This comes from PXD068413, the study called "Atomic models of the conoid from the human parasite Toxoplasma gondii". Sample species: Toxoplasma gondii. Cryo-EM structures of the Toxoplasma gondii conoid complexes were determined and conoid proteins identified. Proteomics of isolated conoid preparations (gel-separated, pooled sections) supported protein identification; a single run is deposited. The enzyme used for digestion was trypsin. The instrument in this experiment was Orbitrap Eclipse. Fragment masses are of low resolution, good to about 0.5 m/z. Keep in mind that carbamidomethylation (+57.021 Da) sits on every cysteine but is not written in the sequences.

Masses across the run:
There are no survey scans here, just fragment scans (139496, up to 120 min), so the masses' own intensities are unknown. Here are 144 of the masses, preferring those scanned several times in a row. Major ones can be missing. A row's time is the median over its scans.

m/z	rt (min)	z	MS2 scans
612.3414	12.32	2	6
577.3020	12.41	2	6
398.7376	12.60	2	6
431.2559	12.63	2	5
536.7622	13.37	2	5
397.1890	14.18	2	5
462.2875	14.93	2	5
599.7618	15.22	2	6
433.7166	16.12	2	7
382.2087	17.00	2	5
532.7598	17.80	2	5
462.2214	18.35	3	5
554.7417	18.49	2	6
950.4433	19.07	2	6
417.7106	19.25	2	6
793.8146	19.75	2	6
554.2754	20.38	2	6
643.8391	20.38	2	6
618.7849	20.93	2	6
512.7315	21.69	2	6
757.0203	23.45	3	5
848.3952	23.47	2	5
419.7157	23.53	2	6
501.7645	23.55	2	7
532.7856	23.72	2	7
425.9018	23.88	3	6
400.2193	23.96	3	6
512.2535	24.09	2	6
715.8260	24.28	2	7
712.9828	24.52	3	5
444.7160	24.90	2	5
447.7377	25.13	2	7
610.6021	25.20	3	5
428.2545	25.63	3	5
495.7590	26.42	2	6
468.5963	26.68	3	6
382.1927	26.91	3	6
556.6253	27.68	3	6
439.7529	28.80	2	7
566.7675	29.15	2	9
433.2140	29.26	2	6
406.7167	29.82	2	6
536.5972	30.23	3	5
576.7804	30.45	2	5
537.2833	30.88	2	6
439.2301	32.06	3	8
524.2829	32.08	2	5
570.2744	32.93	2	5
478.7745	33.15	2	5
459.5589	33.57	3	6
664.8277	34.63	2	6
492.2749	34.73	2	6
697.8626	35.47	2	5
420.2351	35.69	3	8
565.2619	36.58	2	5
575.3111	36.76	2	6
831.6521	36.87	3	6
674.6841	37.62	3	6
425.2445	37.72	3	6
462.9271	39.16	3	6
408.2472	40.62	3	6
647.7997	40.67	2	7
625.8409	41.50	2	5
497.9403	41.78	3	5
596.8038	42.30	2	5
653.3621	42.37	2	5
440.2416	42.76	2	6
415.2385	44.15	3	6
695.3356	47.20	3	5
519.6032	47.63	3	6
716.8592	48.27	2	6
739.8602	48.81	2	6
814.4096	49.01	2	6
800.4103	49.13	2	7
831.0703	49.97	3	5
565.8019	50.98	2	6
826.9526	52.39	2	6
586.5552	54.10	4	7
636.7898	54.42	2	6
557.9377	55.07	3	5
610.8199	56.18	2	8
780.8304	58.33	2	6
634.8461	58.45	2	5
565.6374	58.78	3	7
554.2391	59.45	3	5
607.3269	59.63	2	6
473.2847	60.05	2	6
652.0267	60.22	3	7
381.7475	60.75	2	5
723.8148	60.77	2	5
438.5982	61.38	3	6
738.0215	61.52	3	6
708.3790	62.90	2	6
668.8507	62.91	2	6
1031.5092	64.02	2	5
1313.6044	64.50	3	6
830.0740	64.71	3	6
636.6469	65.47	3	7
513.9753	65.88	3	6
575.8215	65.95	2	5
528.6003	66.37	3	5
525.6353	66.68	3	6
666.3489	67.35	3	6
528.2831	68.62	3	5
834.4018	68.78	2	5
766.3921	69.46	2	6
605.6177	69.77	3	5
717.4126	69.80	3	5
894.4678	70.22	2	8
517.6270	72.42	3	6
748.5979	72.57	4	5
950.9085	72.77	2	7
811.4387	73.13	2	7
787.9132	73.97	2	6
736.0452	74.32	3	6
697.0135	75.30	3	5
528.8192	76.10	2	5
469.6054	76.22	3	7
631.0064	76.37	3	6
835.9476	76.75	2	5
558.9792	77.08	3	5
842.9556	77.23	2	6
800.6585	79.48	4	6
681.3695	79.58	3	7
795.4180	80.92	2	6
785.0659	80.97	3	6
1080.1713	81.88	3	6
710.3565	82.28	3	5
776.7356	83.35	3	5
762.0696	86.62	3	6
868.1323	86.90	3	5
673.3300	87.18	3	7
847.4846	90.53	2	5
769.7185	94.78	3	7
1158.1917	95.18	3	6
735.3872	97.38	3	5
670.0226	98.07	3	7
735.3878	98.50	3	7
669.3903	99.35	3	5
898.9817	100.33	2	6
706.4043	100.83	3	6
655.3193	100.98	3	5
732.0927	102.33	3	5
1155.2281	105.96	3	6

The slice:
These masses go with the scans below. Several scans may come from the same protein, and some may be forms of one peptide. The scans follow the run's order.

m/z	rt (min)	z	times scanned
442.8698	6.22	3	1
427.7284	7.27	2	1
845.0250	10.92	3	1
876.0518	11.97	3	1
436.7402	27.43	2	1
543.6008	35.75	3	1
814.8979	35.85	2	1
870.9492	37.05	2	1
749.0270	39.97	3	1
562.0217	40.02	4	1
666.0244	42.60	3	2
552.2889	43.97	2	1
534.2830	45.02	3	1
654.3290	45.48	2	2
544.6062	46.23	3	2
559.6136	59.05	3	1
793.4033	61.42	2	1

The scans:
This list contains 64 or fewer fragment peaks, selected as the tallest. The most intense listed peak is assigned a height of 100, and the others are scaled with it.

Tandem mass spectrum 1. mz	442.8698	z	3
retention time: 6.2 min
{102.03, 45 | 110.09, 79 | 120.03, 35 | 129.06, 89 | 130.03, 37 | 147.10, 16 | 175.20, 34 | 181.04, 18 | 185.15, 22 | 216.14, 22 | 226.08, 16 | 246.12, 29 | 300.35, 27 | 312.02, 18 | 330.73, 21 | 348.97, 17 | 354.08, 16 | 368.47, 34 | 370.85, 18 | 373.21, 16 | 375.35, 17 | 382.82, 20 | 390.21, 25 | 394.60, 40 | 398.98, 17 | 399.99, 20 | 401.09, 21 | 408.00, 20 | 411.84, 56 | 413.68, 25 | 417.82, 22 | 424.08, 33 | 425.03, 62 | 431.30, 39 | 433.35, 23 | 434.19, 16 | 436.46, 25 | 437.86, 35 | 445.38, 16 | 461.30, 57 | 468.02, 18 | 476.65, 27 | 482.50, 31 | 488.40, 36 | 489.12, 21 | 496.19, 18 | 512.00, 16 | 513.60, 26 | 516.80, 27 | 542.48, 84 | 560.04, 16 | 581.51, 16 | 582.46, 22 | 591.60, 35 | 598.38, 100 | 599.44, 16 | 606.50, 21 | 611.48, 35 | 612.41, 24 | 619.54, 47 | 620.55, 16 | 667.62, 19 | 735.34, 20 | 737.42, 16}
ID: NEGGFSHHASQR - 99%
Interpreted peaks:
598.38 y5
542.48 y10++
110.09 immonium H
461.30 y4
411.84 y7++
120.03 immonium F
368.47 y6++
175.20 y1
390.21 y3
216.14 a2
735.34 y6
373.21 y3-NH3
599.44 y5 isotope
226.08 b2-H2O

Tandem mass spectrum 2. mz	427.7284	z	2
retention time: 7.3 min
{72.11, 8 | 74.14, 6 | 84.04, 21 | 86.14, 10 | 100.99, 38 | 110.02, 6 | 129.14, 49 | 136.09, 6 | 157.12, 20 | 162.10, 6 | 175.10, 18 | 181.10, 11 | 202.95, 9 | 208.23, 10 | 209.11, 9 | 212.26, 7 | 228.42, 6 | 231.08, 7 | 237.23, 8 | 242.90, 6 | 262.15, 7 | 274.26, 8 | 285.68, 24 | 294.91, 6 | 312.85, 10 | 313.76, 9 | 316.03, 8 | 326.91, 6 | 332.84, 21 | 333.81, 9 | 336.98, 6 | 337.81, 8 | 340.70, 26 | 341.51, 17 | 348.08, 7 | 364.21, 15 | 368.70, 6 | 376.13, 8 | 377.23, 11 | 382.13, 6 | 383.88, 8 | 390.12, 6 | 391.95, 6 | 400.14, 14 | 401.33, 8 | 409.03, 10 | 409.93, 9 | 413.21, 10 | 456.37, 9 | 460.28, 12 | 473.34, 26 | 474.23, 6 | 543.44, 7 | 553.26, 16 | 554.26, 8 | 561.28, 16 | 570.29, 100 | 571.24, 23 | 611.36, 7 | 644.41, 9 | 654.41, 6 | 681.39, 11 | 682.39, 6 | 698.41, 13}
ID: GVQPPNSR - 95%
Interpreted peaks:
570.29 y5
129.14 a2
473.34 y4
285.68 y5++
571.24 y5 isotope
157.12 b2
175.10 y1
553.26 y5-NH3
364.21 b4-H2O
698.41 y6
681.39 y6-NH3
376.13 y3
72.11 immonium V
237.23 y4++
262.15 y2
474.23 y4 isotope
382.13 b4
682.39 y6-NH3 isotope

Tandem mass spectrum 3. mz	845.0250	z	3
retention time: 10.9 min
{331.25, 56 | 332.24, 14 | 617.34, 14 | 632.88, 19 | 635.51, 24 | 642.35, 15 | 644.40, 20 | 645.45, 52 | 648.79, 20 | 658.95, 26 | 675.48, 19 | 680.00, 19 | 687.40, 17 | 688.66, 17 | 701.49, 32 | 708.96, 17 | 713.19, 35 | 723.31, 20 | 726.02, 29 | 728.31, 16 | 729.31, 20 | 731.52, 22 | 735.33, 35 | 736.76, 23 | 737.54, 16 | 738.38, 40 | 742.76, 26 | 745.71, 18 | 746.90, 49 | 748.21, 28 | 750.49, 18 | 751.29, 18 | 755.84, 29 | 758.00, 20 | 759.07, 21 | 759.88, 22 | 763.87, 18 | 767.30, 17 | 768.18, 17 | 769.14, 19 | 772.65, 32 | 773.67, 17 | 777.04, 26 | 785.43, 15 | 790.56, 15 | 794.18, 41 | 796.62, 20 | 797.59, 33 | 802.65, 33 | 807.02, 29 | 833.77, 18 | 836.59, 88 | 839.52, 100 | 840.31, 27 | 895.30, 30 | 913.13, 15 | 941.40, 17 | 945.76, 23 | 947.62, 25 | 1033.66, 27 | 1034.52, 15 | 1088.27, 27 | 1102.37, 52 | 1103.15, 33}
ID: DRCPDCHHADHANPHSSAHPSK - 90%
Interpreted peaks:
331.25 y3
1102.37 b19++
794.18 b13++
735.33 b19+++
713.19 y7
701.49 b11++ or y19+++
1033.66 b18++
947.62 y9
635.51 y12++
736.76 b12++
644.40 b5
632.88 b10++
941.40 b7

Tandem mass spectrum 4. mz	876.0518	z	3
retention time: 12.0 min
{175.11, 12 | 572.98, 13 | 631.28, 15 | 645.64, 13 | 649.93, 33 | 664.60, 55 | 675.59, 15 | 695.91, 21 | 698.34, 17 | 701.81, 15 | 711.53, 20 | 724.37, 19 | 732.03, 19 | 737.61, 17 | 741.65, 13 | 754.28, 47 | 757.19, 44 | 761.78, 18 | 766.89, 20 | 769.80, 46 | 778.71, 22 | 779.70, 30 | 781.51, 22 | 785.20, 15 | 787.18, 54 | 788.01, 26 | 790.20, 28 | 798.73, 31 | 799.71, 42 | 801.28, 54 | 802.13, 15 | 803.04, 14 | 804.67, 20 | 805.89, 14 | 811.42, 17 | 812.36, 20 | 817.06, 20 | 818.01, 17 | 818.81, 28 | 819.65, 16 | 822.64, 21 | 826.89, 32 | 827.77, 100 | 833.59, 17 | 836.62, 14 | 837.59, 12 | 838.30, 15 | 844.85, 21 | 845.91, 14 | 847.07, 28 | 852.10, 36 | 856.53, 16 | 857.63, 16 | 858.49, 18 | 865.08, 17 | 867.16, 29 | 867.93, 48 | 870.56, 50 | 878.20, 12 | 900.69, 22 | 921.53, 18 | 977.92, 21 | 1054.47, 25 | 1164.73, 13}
ID: ACSGCHHEDHRDPQSDLHPSKR - 90%
Interpreted peaks:
787.18 y13++
1054.47 b9
977.92 y16++
732.03 b12++
921.53 y8-H2O
737.61 y6
1164.73 y10
175.11 y1

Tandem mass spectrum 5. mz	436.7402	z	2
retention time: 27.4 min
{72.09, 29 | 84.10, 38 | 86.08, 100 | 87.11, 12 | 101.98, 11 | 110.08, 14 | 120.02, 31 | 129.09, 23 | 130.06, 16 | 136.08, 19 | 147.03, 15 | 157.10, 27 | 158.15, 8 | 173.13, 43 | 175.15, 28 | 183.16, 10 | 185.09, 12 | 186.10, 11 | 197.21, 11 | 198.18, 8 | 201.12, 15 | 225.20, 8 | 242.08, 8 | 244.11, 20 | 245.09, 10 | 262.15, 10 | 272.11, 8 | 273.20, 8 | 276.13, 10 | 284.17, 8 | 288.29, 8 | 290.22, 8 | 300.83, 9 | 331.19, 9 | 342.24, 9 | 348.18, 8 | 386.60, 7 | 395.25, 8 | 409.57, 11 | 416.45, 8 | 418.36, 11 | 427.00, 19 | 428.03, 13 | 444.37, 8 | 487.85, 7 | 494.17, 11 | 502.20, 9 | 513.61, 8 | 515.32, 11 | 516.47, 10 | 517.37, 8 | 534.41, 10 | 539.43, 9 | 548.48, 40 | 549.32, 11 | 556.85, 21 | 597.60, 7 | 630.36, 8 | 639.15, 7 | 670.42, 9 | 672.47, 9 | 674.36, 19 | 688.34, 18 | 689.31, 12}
ID: ALEDLSPK - 80%
Interpreted peaks:
86.08 immonium L/I
157.10 a2
129.09 y1-H2O
244.11 y2
688.34 y6
147.03 y1
185.09 b2
331.19 y3
444.37 y4

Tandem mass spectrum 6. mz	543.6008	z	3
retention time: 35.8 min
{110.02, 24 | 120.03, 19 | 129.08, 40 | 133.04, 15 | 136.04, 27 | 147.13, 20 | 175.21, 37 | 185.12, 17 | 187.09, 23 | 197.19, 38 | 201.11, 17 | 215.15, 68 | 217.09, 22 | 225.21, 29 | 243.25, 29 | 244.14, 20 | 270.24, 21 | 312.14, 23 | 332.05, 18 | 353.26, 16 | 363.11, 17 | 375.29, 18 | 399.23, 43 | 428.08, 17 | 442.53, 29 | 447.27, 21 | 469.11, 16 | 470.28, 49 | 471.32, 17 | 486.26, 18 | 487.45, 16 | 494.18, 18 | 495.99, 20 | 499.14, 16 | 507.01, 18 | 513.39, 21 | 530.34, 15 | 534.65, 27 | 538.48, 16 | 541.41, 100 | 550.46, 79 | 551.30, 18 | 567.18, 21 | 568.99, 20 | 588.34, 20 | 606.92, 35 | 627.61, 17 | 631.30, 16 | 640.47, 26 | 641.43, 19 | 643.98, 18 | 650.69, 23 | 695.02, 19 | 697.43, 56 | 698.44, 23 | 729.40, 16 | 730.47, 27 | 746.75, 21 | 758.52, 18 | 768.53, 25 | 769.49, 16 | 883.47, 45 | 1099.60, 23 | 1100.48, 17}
ID: ELSSLSEDAGVAASHR - 99%
Interpreted peaks:
541.41 y5
550.46 y11++
215.15 a2
697.43 y7
470.28 y4
883.47 y9
399.23 y3
175.21 y1
606.92 y12++
225.21 b2-H2O
442.53 y9++
243.25 b2
640.47 y6
768.53 y8
110.02 immonium H
312.14 y2 or b3-H2O
698.44 y7 isotope
650.69 y13++ or b14-H2O++
1099.60 y11
507.01 y10++
486.26 b10-H2O++
471.32 y4 isotope
1100.48 y11 isotope
769.49 y8 isotope
530.34 b5

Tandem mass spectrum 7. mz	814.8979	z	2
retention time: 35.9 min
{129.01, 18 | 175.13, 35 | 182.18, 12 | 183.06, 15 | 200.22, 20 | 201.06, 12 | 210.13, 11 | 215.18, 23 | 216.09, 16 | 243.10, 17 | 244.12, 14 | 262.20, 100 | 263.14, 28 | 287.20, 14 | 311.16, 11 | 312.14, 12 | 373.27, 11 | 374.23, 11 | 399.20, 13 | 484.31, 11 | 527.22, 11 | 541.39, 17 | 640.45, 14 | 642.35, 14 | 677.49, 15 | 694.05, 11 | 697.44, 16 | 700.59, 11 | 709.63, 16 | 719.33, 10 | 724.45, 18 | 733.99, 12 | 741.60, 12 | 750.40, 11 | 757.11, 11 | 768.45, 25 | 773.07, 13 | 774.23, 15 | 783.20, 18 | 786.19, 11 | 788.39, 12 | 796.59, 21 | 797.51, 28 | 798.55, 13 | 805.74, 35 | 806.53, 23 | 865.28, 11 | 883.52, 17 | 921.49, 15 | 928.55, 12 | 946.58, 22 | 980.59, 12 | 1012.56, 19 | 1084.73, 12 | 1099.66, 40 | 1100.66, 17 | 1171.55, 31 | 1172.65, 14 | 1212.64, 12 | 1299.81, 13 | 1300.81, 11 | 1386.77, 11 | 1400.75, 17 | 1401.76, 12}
Same neutral mass as scan 6, in a different charge state and at about the same time. The peaks in common include scan 6's b2, y1, y5, y6, y7, y8, y9 and y11.
ID: ELSSLSEDAGVAASHR - 99%
Interpreted peaks:
1099.66 y11
175.13 y1
805.74 prec-H2O++
768.45 y8
215.18 a2
1012.56 y10
883.52 y9
243.10 b2
1100.66 y11 isotope
541.39 y5
697.44 y7
640.45 y6
1299.81 y13 or b14-H2O
399.20 y3 or b4-H2O
312.14 b3-H2O or y2
1212.64 y12 or b13-H2O
750.40 y15++ or y8-H2O
694.05 y14++
1386.77 y14

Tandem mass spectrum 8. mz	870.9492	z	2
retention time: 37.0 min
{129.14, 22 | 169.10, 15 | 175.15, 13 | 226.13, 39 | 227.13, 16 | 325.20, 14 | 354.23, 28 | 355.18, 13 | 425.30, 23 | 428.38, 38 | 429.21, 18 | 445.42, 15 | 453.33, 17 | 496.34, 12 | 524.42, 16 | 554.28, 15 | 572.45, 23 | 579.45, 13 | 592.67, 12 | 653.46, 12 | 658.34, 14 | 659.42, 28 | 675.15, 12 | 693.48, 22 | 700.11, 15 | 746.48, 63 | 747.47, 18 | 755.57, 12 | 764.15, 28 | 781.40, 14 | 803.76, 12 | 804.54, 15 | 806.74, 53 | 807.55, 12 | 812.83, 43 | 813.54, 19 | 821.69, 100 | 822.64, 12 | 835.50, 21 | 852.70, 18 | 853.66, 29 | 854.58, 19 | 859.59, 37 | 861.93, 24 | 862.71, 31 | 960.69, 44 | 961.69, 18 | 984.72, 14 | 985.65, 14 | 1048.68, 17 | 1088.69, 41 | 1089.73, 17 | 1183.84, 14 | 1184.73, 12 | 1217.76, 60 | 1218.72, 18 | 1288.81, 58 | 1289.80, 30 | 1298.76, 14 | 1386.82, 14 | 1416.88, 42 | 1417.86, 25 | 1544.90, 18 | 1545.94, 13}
ID: VPQQAEQTLSSGSPVGR - 99%
Interpreted peaks:
821.69 y16++
746.48 y8
1217.76 y12
1288.81 y13
960.69 y10
1416.88 y14
1088.69 y11
428.38 y4
859.59 y9
1289.80 y13 isotope
659.42 y7
764.15 y15-H2O++
1417.86 y14 isotope
861.93 prec-H2O++
425.30 a4
572.45 y6
1544.90 y15
747.47 y8 isotope
961.69 y10 isotope
1218.72 y12 isotope
453.33 b4
1089.73 y11 isotope
524.42 b5
700.11 y14-H2O++
781.40 b7
325.20 b3
175.15 y1
1545.94 y15 isotope
496.34 a5
653.46 b6

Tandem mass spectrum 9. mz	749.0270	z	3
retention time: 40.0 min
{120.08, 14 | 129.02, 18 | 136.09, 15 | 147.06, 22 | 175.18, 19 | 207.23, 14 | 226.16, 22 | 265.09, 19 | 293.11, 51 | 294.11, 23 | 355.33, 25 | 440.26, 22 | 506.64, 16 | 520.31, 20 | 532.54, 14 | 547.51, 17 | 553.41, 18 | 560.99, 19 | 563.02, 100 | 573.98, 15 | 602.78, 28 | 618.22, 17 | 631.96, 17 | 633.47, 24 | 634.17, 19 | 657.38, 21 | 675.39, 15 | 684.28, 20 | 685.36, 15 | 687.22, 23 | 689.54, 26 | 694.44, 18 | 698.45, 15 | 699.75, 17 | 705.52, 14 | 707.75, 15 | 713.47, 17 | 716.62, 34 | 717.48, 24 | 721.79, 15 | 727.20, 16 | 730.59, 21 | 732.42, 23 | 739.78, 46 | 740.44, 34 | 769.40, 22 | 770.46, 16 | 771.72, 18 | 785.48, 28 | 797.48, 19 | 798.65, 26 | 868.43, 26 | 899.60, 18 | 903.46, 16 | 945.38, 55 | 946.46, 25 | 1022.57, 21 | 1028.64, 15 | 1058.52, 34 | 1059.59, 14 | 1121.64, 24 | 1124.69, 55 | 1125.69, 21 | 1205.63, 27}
ID: VPNDSHFAPGVPQEIHESER - 99%
Interpreted peaks:
563.02 y9++
1124.69 y9
293.11 b3-H2O
868.43 b8
689.54 y12++
798.65 y14++
1121.64 b11
1022.57 b10
657.38 y5
1125.69 y9 isotope
520.31 y4
175.18 y1
797.48 b7
899.60 y7
120.08 immonium F

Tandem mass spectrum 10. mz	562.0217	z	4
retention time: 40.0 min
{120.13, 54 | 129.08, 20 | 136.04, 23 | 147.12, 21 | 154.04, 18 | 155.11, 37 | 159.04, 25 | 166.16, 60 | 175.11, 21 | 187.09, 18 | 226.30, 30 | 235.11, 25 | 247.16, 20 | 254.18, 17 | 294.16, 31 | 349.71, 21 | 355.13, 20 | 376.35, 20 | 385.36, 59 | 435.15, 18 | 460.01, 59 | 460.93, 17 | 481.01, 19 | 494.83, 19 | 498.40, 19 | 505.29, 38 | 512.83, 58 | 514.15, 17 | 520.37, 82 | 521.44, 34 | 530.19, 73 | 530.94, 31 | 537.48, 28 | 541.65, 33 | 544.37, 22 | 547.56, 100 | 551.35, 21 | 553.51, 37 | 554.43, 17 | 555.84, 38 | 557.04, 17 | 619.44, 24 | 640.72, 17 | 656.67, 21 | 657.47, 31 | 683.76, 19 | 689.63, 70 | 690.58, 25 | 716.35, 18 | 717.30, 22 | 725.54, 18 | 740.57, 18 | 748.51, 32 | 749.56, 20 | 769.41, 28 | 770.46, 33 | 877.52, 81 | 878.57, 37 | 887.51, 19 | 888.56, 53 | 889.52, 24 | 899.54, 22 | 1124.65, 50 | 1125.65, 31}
Same neutral mass as scan 9, in a different charge state and at about the same time. Shared peaks include that scan's y1, y4, y5, y7, y9 and y12++.
ID: VPNDSHFAPGVPQEIHESER - 99%
Interpreted peaks:
520.37 y4
689.63 y12++
460.01 y12+++
120.13 immonium F
1124.65 y9
521.44 y4 isotope
770.46 y6
657.47 y5
1125.65 y9 isotope
899.54 y7
175.11 y1
683.76 y18+++

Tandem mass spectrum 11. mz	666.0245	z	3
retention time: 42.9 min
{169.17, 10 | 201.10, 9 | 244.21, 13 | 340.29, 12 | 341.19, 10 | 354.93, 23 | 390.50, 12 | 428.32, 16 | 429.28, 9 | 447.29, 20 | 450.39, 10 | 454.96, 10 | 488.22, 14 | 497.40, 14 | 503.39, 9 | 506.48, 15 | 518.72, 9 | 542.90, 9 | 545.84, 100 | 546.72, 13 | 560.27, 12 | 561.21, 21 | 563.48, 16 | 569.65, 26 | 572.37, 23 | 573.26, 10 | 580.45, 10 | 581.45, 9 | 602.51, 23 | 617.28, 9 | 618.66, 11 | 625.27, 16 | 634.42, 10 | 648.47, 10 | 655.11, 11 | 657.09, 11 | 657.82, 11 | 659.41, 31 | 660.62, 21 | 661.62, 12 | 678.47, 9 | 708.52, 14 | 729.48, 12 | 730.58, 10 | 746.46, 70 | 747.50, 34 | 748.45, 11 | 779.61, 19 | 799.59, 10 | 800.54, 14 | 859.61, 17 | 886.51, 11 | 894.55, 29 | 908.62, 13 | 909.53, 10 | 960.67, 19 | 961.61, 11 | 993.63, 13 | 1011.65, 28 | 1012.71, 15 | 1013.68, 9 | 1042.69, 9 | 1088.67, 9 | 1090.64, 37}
Compared with scan 8, this peptide measures about 255.17 Da heavier. Recurring here: that scan's y4, y6, y7, y8, y9, y10 and y11. Moved by the same mass: scan 8's b3 to 580.45 (b5 here), b4 to 708.52 (b6 here), b5 to 779.61 (b7 here), b6 to 908.62 (b8 here).
ID: VRVPQQAEQTLSSGSPVGR - 99%
Interpreted peaks:
746.46 y8
747.50 y8 isotope
659.41 y7
569.65 b10++
572.37 y6
354.93 b6++
960.67 y10
779.61 b7
859.61 y9
563.48 b5-NH3
428.32 y4
708.52 b6
908.62 b8
390.50 b7++
961.61 y10 isotope
573.26 y6 isotope
580.45 b5
454.96 b8++
1088.67 y11

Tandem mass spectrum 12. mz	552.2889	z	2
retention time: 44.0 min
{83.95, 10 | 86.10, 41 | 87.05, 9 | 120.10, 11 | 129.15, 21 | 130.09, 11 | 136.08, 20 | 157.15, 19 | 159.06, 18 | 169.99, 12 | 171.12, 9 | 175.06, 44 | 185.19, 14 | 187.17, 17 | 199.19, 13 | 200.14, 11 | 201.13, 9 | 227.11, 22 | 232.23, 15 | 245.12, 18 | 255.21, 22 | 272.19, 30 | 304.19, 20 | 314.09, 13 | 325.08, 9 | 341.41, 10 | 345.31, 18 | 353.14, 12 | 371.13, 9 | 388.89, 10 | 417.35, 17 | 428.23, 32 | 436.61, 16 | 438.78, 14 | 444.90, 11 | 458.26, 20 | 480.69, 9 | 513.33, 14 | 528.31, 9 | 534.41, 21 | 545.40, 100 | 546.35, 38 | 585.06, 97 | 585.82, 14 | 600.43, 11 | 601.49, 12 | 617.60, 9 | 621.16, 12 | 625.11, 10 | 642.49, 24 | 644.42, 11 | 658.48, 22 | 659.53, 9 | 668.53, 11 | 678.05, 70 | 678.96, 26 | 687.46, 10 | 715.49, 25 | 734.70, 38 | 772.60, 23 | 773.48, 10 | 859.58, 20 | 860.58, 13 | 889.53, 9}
ID: EDSGGISIIGR - 99%
Interpreted peaks:
545.40 y5
175.06 y1
86.10 immonium L/I
546.35 y5 isotope
428.23 b5-H2O
715.49 y7
772.60 y8
658.48 y6
227.11 b2-H2O
304.19 a3
458.26 y4
859.58 y9
157.15 y1-H2O
345.31 y3
245.12 b2
232.23 y2
860.58 y9 isotope
314.09 b3-H2O
773.48 y8 isotope
659.53 y6 isotope
371.13 b4-H2O

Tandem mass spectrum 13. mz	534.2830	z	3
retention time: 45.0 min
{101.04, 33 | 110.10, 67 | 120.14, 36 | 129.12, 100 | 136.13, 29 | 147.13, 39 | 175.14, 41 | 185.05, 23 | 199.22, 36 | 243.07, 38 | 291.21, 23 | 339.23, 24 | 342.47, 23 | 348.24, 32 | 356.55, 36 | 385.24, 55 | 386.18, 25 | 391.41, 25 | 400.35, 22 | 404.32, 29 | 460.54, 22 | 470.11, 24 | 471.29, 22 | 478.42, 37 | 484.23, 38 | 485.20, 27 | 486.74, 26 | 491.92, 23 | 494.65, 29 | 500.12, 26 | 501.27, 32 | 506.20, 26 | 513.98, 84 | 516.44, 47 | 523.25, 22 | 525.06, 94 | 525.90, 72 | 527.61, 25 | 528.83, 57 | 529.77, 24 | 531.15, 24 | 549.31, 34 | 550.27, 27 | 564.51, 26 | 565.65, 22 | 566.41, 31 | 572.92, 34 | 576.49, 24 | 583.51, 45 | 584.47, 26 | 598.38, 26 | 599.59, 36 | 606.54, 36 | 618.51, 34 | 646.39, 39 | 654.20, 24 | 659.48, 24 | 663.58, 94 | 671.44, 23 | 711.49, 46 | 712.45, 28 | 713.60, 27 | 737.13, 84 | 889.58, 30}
ID: KFDLAHENLEIGSK - 99%
Interpreted peaks:
129.12 y1-H2O
663.58 y12++
513.98 y9++
737.13 y13++
110.10 immonium H
147.13 y1
646.39 y6
478.42 b8++
120.14 immonium F
599.59 b10++
549.31 y10++
101.04 a1
889.58 y8
404.32 y4
291.21 y3
491.92 y13+++

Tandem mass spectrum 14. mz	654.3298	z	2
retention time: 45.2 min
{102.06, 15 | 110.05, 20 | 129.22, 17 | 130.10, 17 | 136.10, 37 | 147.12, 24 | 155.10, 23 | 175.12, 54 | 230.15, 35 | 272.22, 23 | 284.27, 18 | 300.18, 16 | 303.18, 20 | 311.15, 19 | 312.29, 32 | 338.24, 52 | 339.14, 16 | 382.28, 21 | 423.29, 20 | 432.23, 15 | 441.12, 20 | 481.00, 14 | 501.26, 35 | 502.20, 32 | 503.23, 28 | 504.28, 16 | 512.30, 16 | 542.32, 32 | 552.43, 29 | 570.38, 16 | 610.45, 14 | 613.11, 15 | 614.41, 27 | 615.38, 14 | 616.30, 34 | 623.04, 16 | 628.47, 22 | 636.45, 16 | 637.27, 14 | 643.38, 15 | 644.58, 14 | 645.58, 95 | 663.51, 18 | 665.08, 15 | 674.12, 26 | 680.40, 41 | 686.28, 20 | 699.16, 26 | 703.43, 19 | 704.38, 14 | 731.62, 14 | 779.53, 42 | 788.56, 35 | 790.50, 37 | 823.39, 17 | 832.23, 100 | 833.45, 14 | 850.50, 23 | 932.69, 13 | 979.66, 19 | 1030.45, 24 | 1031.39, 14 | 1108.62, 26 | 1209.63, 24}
ID: QAEEAVQEYLK - 99%
Interpreted peaks:
645.58 prec-H2O++
779.53 y6
680.40 y5
136.10 immonium Y
552.43 y4
1108.62 y9
147.12 y1
1030.45 b9-H2O
850.50 y7
628.47 b6
423.29 y3
979.66 y8
311.15 b3-H2O
129.22 y1-H2O
512.30 b5-NH3
1031.39 b9-H2O isotope

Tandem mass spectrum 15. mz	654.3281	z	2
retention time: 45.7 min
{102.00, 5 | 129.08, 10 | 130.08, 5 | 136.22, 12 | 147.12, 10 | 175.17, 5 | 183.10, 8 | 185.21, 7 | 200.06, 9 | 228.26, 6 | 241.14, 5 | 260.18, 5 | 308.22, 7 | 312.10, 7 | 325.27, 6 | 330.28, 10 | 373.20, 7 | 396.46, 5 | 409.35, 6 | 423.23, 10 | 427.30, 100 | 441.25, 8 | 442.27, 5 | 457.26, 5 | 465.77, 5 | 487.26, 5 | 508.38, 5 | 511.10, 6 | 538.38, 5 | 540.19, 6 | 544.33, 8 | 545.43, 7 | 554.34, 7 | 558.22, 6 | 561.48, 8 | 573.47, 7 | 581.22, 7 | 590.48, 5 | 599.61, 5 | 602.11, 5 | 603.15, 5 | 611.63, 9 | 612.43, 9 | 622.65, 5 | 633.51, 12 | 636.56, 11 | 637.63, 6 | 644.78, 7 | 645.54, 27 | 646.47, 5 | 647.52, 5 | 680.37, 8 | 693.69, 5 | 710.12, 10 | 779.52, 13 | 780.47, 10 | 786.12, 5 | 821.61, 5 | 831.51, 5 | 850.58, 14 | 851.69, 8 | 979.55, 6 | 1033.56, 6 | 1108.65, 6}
Same precursor as scan 14 and at about the same time. Recurring here: scan 14's y1, y3, y5, y6, y7, y8 and y9.
ID: QAEEAVQEYLK - 99%
Interpreted peaks:
645.54 prec-H2O++
850.58 y7
779.52 y6
136.22 immonium Y
423.23 y3
129.08 y1-H2O
147.12 y1
200.06 b2
441.25 b4-NH3
851.69 y7 isotope
183.10 b2-NH3
680.37 y5
312.10 b3-NH3
1108.65 y9
979.55 y8
590.48 y10++
260.18 y2

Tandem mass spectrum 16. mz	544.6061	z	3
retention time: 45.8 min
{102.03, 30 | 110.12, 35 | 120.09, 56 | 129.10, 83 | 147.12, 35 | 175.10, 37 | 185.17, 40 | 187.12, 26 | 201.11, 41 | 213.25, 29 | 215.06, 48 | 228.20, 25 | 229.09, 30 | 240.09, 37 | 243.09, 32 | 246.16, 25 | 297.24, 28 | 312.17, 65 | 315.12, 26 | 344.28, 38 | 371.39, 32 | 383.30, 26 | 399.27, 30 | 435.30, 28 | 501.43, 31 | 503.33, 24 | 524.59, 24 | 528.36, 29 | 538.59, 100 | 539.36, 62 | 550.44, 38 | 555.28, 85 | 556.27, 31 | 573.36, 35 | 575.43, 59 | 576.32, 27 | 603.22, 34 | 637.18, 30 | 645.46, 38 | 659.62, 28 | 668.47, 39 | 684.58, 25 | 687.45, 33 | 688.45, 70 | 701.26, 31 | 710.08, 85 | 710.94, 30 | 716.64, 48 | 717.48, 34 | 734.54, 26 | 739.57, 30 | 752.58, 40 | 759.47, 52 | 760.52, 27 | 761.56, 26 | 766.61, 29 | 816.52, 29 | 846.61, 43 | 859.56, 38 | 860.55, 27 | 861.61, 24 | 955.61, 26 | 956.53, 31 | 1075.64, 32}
ID: KADLESTAEHDFLR - 99%
Interpreted peaks:
120.09 immonium F
716.64 y12++
752.58 y13++
550.44 y4
175.10 y1
110.12 immonium H
603.22 y10++
687.45 y5
1075.64 y9
816.52 y6 or b8
659.62 y11++
435.30 y3
297.24 b3-H2O
315.12 b3

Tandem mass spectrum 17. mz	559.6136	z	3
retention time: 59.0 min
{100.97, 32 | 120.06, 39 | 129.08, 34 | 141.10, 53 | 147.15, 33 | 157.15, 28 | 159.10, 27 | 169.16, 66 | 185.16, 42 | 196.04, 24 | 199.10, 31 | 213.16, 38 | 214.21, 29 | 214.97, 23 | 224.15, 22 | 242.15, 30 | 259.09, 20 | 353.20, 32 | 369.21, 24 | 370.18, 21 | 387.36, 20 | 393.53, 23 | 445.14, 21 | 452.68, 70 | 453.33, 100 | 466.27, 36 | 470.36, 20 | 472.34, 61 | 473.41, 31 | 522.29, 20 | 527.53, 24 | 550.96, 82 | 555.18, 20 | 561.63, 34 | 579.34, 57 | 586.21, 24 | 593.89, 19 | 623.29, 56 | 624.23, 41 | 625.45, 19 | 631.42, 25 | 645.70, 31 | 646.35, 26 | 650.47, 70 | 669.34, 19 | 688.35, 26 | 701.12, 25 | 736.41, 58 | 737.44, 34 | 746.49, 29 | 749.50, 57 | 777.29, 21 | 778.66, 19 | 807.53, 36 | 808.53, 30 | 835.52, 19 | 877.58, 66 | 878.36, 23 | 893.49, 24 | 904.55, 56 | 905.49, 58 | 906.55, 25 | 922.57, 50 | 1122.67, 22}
ID: EEQPASLSFAFHSVK - 99%
Interpreted peaks:
922.57 y8
120.06 immonium F
129.08 y1-H2O
561.63 y10++
147.15 y1
645.70 y12++
688.35 y6
701.12 y13-H2O++
1122.67 y10
259.09 b2
470.36 y4
555.18 b5
835.52 y7

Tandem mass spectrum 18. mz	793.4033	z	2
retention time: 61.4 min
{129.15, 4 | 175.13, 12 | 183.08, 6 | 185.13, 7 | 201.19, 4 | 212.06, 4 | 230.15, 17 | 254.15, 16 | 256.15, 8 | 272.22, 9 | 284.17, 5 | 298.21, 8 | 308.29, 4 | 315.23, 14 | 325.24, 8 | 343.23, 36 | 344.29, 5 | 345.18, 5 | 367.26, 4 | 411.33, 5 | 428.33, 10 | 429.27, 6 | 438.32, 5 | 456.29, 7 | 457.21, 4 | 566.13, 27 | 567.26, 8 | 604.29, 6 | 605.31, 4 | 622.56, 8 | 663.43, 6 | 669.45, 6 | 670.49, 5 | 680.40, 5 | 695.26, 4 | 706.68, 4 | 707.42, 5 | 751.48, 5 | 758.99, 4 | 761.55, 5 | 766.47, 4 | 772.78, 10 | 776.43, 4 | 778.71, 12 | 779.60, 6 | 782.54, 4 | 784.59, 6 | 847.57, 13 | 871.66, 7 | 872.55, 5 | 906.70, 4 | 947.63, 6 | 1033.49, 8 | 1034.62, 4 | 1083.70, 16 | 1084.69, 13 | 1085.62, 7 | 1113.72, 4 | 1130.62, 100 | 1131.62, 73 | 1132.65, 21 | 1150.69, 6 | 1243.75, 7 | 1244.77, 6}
ID: LSAALPWNETQAER - 99%
Interpreted peaks:
1130.62 y9
1131.62 y9 isotope
343.23 b4
566.13 y9++
1083.70 b10
254.15 b3-H2O
315.23 a4
1084.69 b10 isotope
847.57 y7
175.13 y1
428.33 a5
272.22 b3
325.24 b4-H2O
622.56 y10++
1033.49 y8
1243.75 y10
456.29 b5
1244.77 y10 isotope
604.29 y5
183.08 b2-H2O
784.59 prec-H2O++
438.32 b5-H2O
201.19 b2
1034.62 y8 isotope

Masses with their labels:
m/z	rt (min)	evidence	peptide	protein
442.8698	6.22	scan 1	NEGGFSHHASQR	C3H1-type domain-containing protein (A0A125YVV8)
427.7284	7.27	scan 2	GVQPPNSR	C3H1-type domain-containing protein (A0A125YVV8)
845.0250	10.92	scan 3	DRCPDCHHADHANPHSSAHPSK	C3H1-type domain-containing protein (A0A125YVV8)
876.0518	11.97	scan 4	ACSGCHHEDHRDPQSDLHPSKR	C3H1-type domain-containing protein (A0A125YVV8)
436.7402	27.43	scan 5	ALEDLSPK (uncertain)	C3H1-type domain-containing protein (A0A125YVV8), if the peptide is right
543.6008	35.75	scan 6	ELSSLSEDAGVAASHR	Peptidase family c78 protein (A0A125YI57)
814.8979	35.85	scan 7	ELSSLSEDAGVAASHR	Peptidase family c78 protein (A0A125YI57)
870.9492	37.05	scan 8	VPQQAEQTLSSGSPVGR	Transmembrane protein (A0A125YI56)
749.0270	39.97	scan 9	VPNDSHFAPGVPQEIHESER	Transmembrane protein (A0A125YI56)
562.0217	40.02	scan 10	VPNDSHFAPGVPQEIHESER	Transmembrane protein (A0A125YI56)
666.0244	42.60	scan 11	VRVPQQAEQTLSSGSPVGR	Transmembrane protein (A0A125YI56)
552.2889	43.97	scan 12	EDSGGISIIGR	Transmembrane protein (A0A125YI56)
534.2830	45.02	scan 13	KFDLAHENLEIGSK	Peptidase family c78 protein (A0A125YI57)
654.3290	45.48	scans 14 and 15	QAEEAVQEYLK	Transmembrane protein (A0A125YI56)
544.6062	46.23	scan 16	KADLESTAEHDFLR	Transmembrane protein (A0A125YI56)
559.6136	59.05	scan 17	EEQPASLSFAFHSVK	Peptidase family c78 protein (A0A125YI57)
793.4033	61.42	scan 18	LSAALPWNETQAER	Peptidase family c78 protein (A0A125YI57)

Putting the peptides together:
- Scans 1, 2, 3 and 4: 4 peptides of C3H1-type domain-containing protein (TGME49_212220, A0A125YVV8). These scans cover residues 31-42, 370-377, 574-595 and 772-793 of its 981 residues. Scan 5 may belong here too.
- Scans 6, 7, 13, 17 and 18: 4 peptides of Peptidase family c78 protein (TGME49_216020, A0A125YI57). These scans cover residues 145-160, 560-574, 611-624 and 710-723 of its 853 residues.
- Scans 8, 9, 10, 11, 12, 14, 15 and 16: 6 peptides of Transmembrane protein (TGME49_313440, A0A125YI56). These scans cover residues 27-46, 96-106, 128-138, 231-249 and 255-268 of its 309 residues.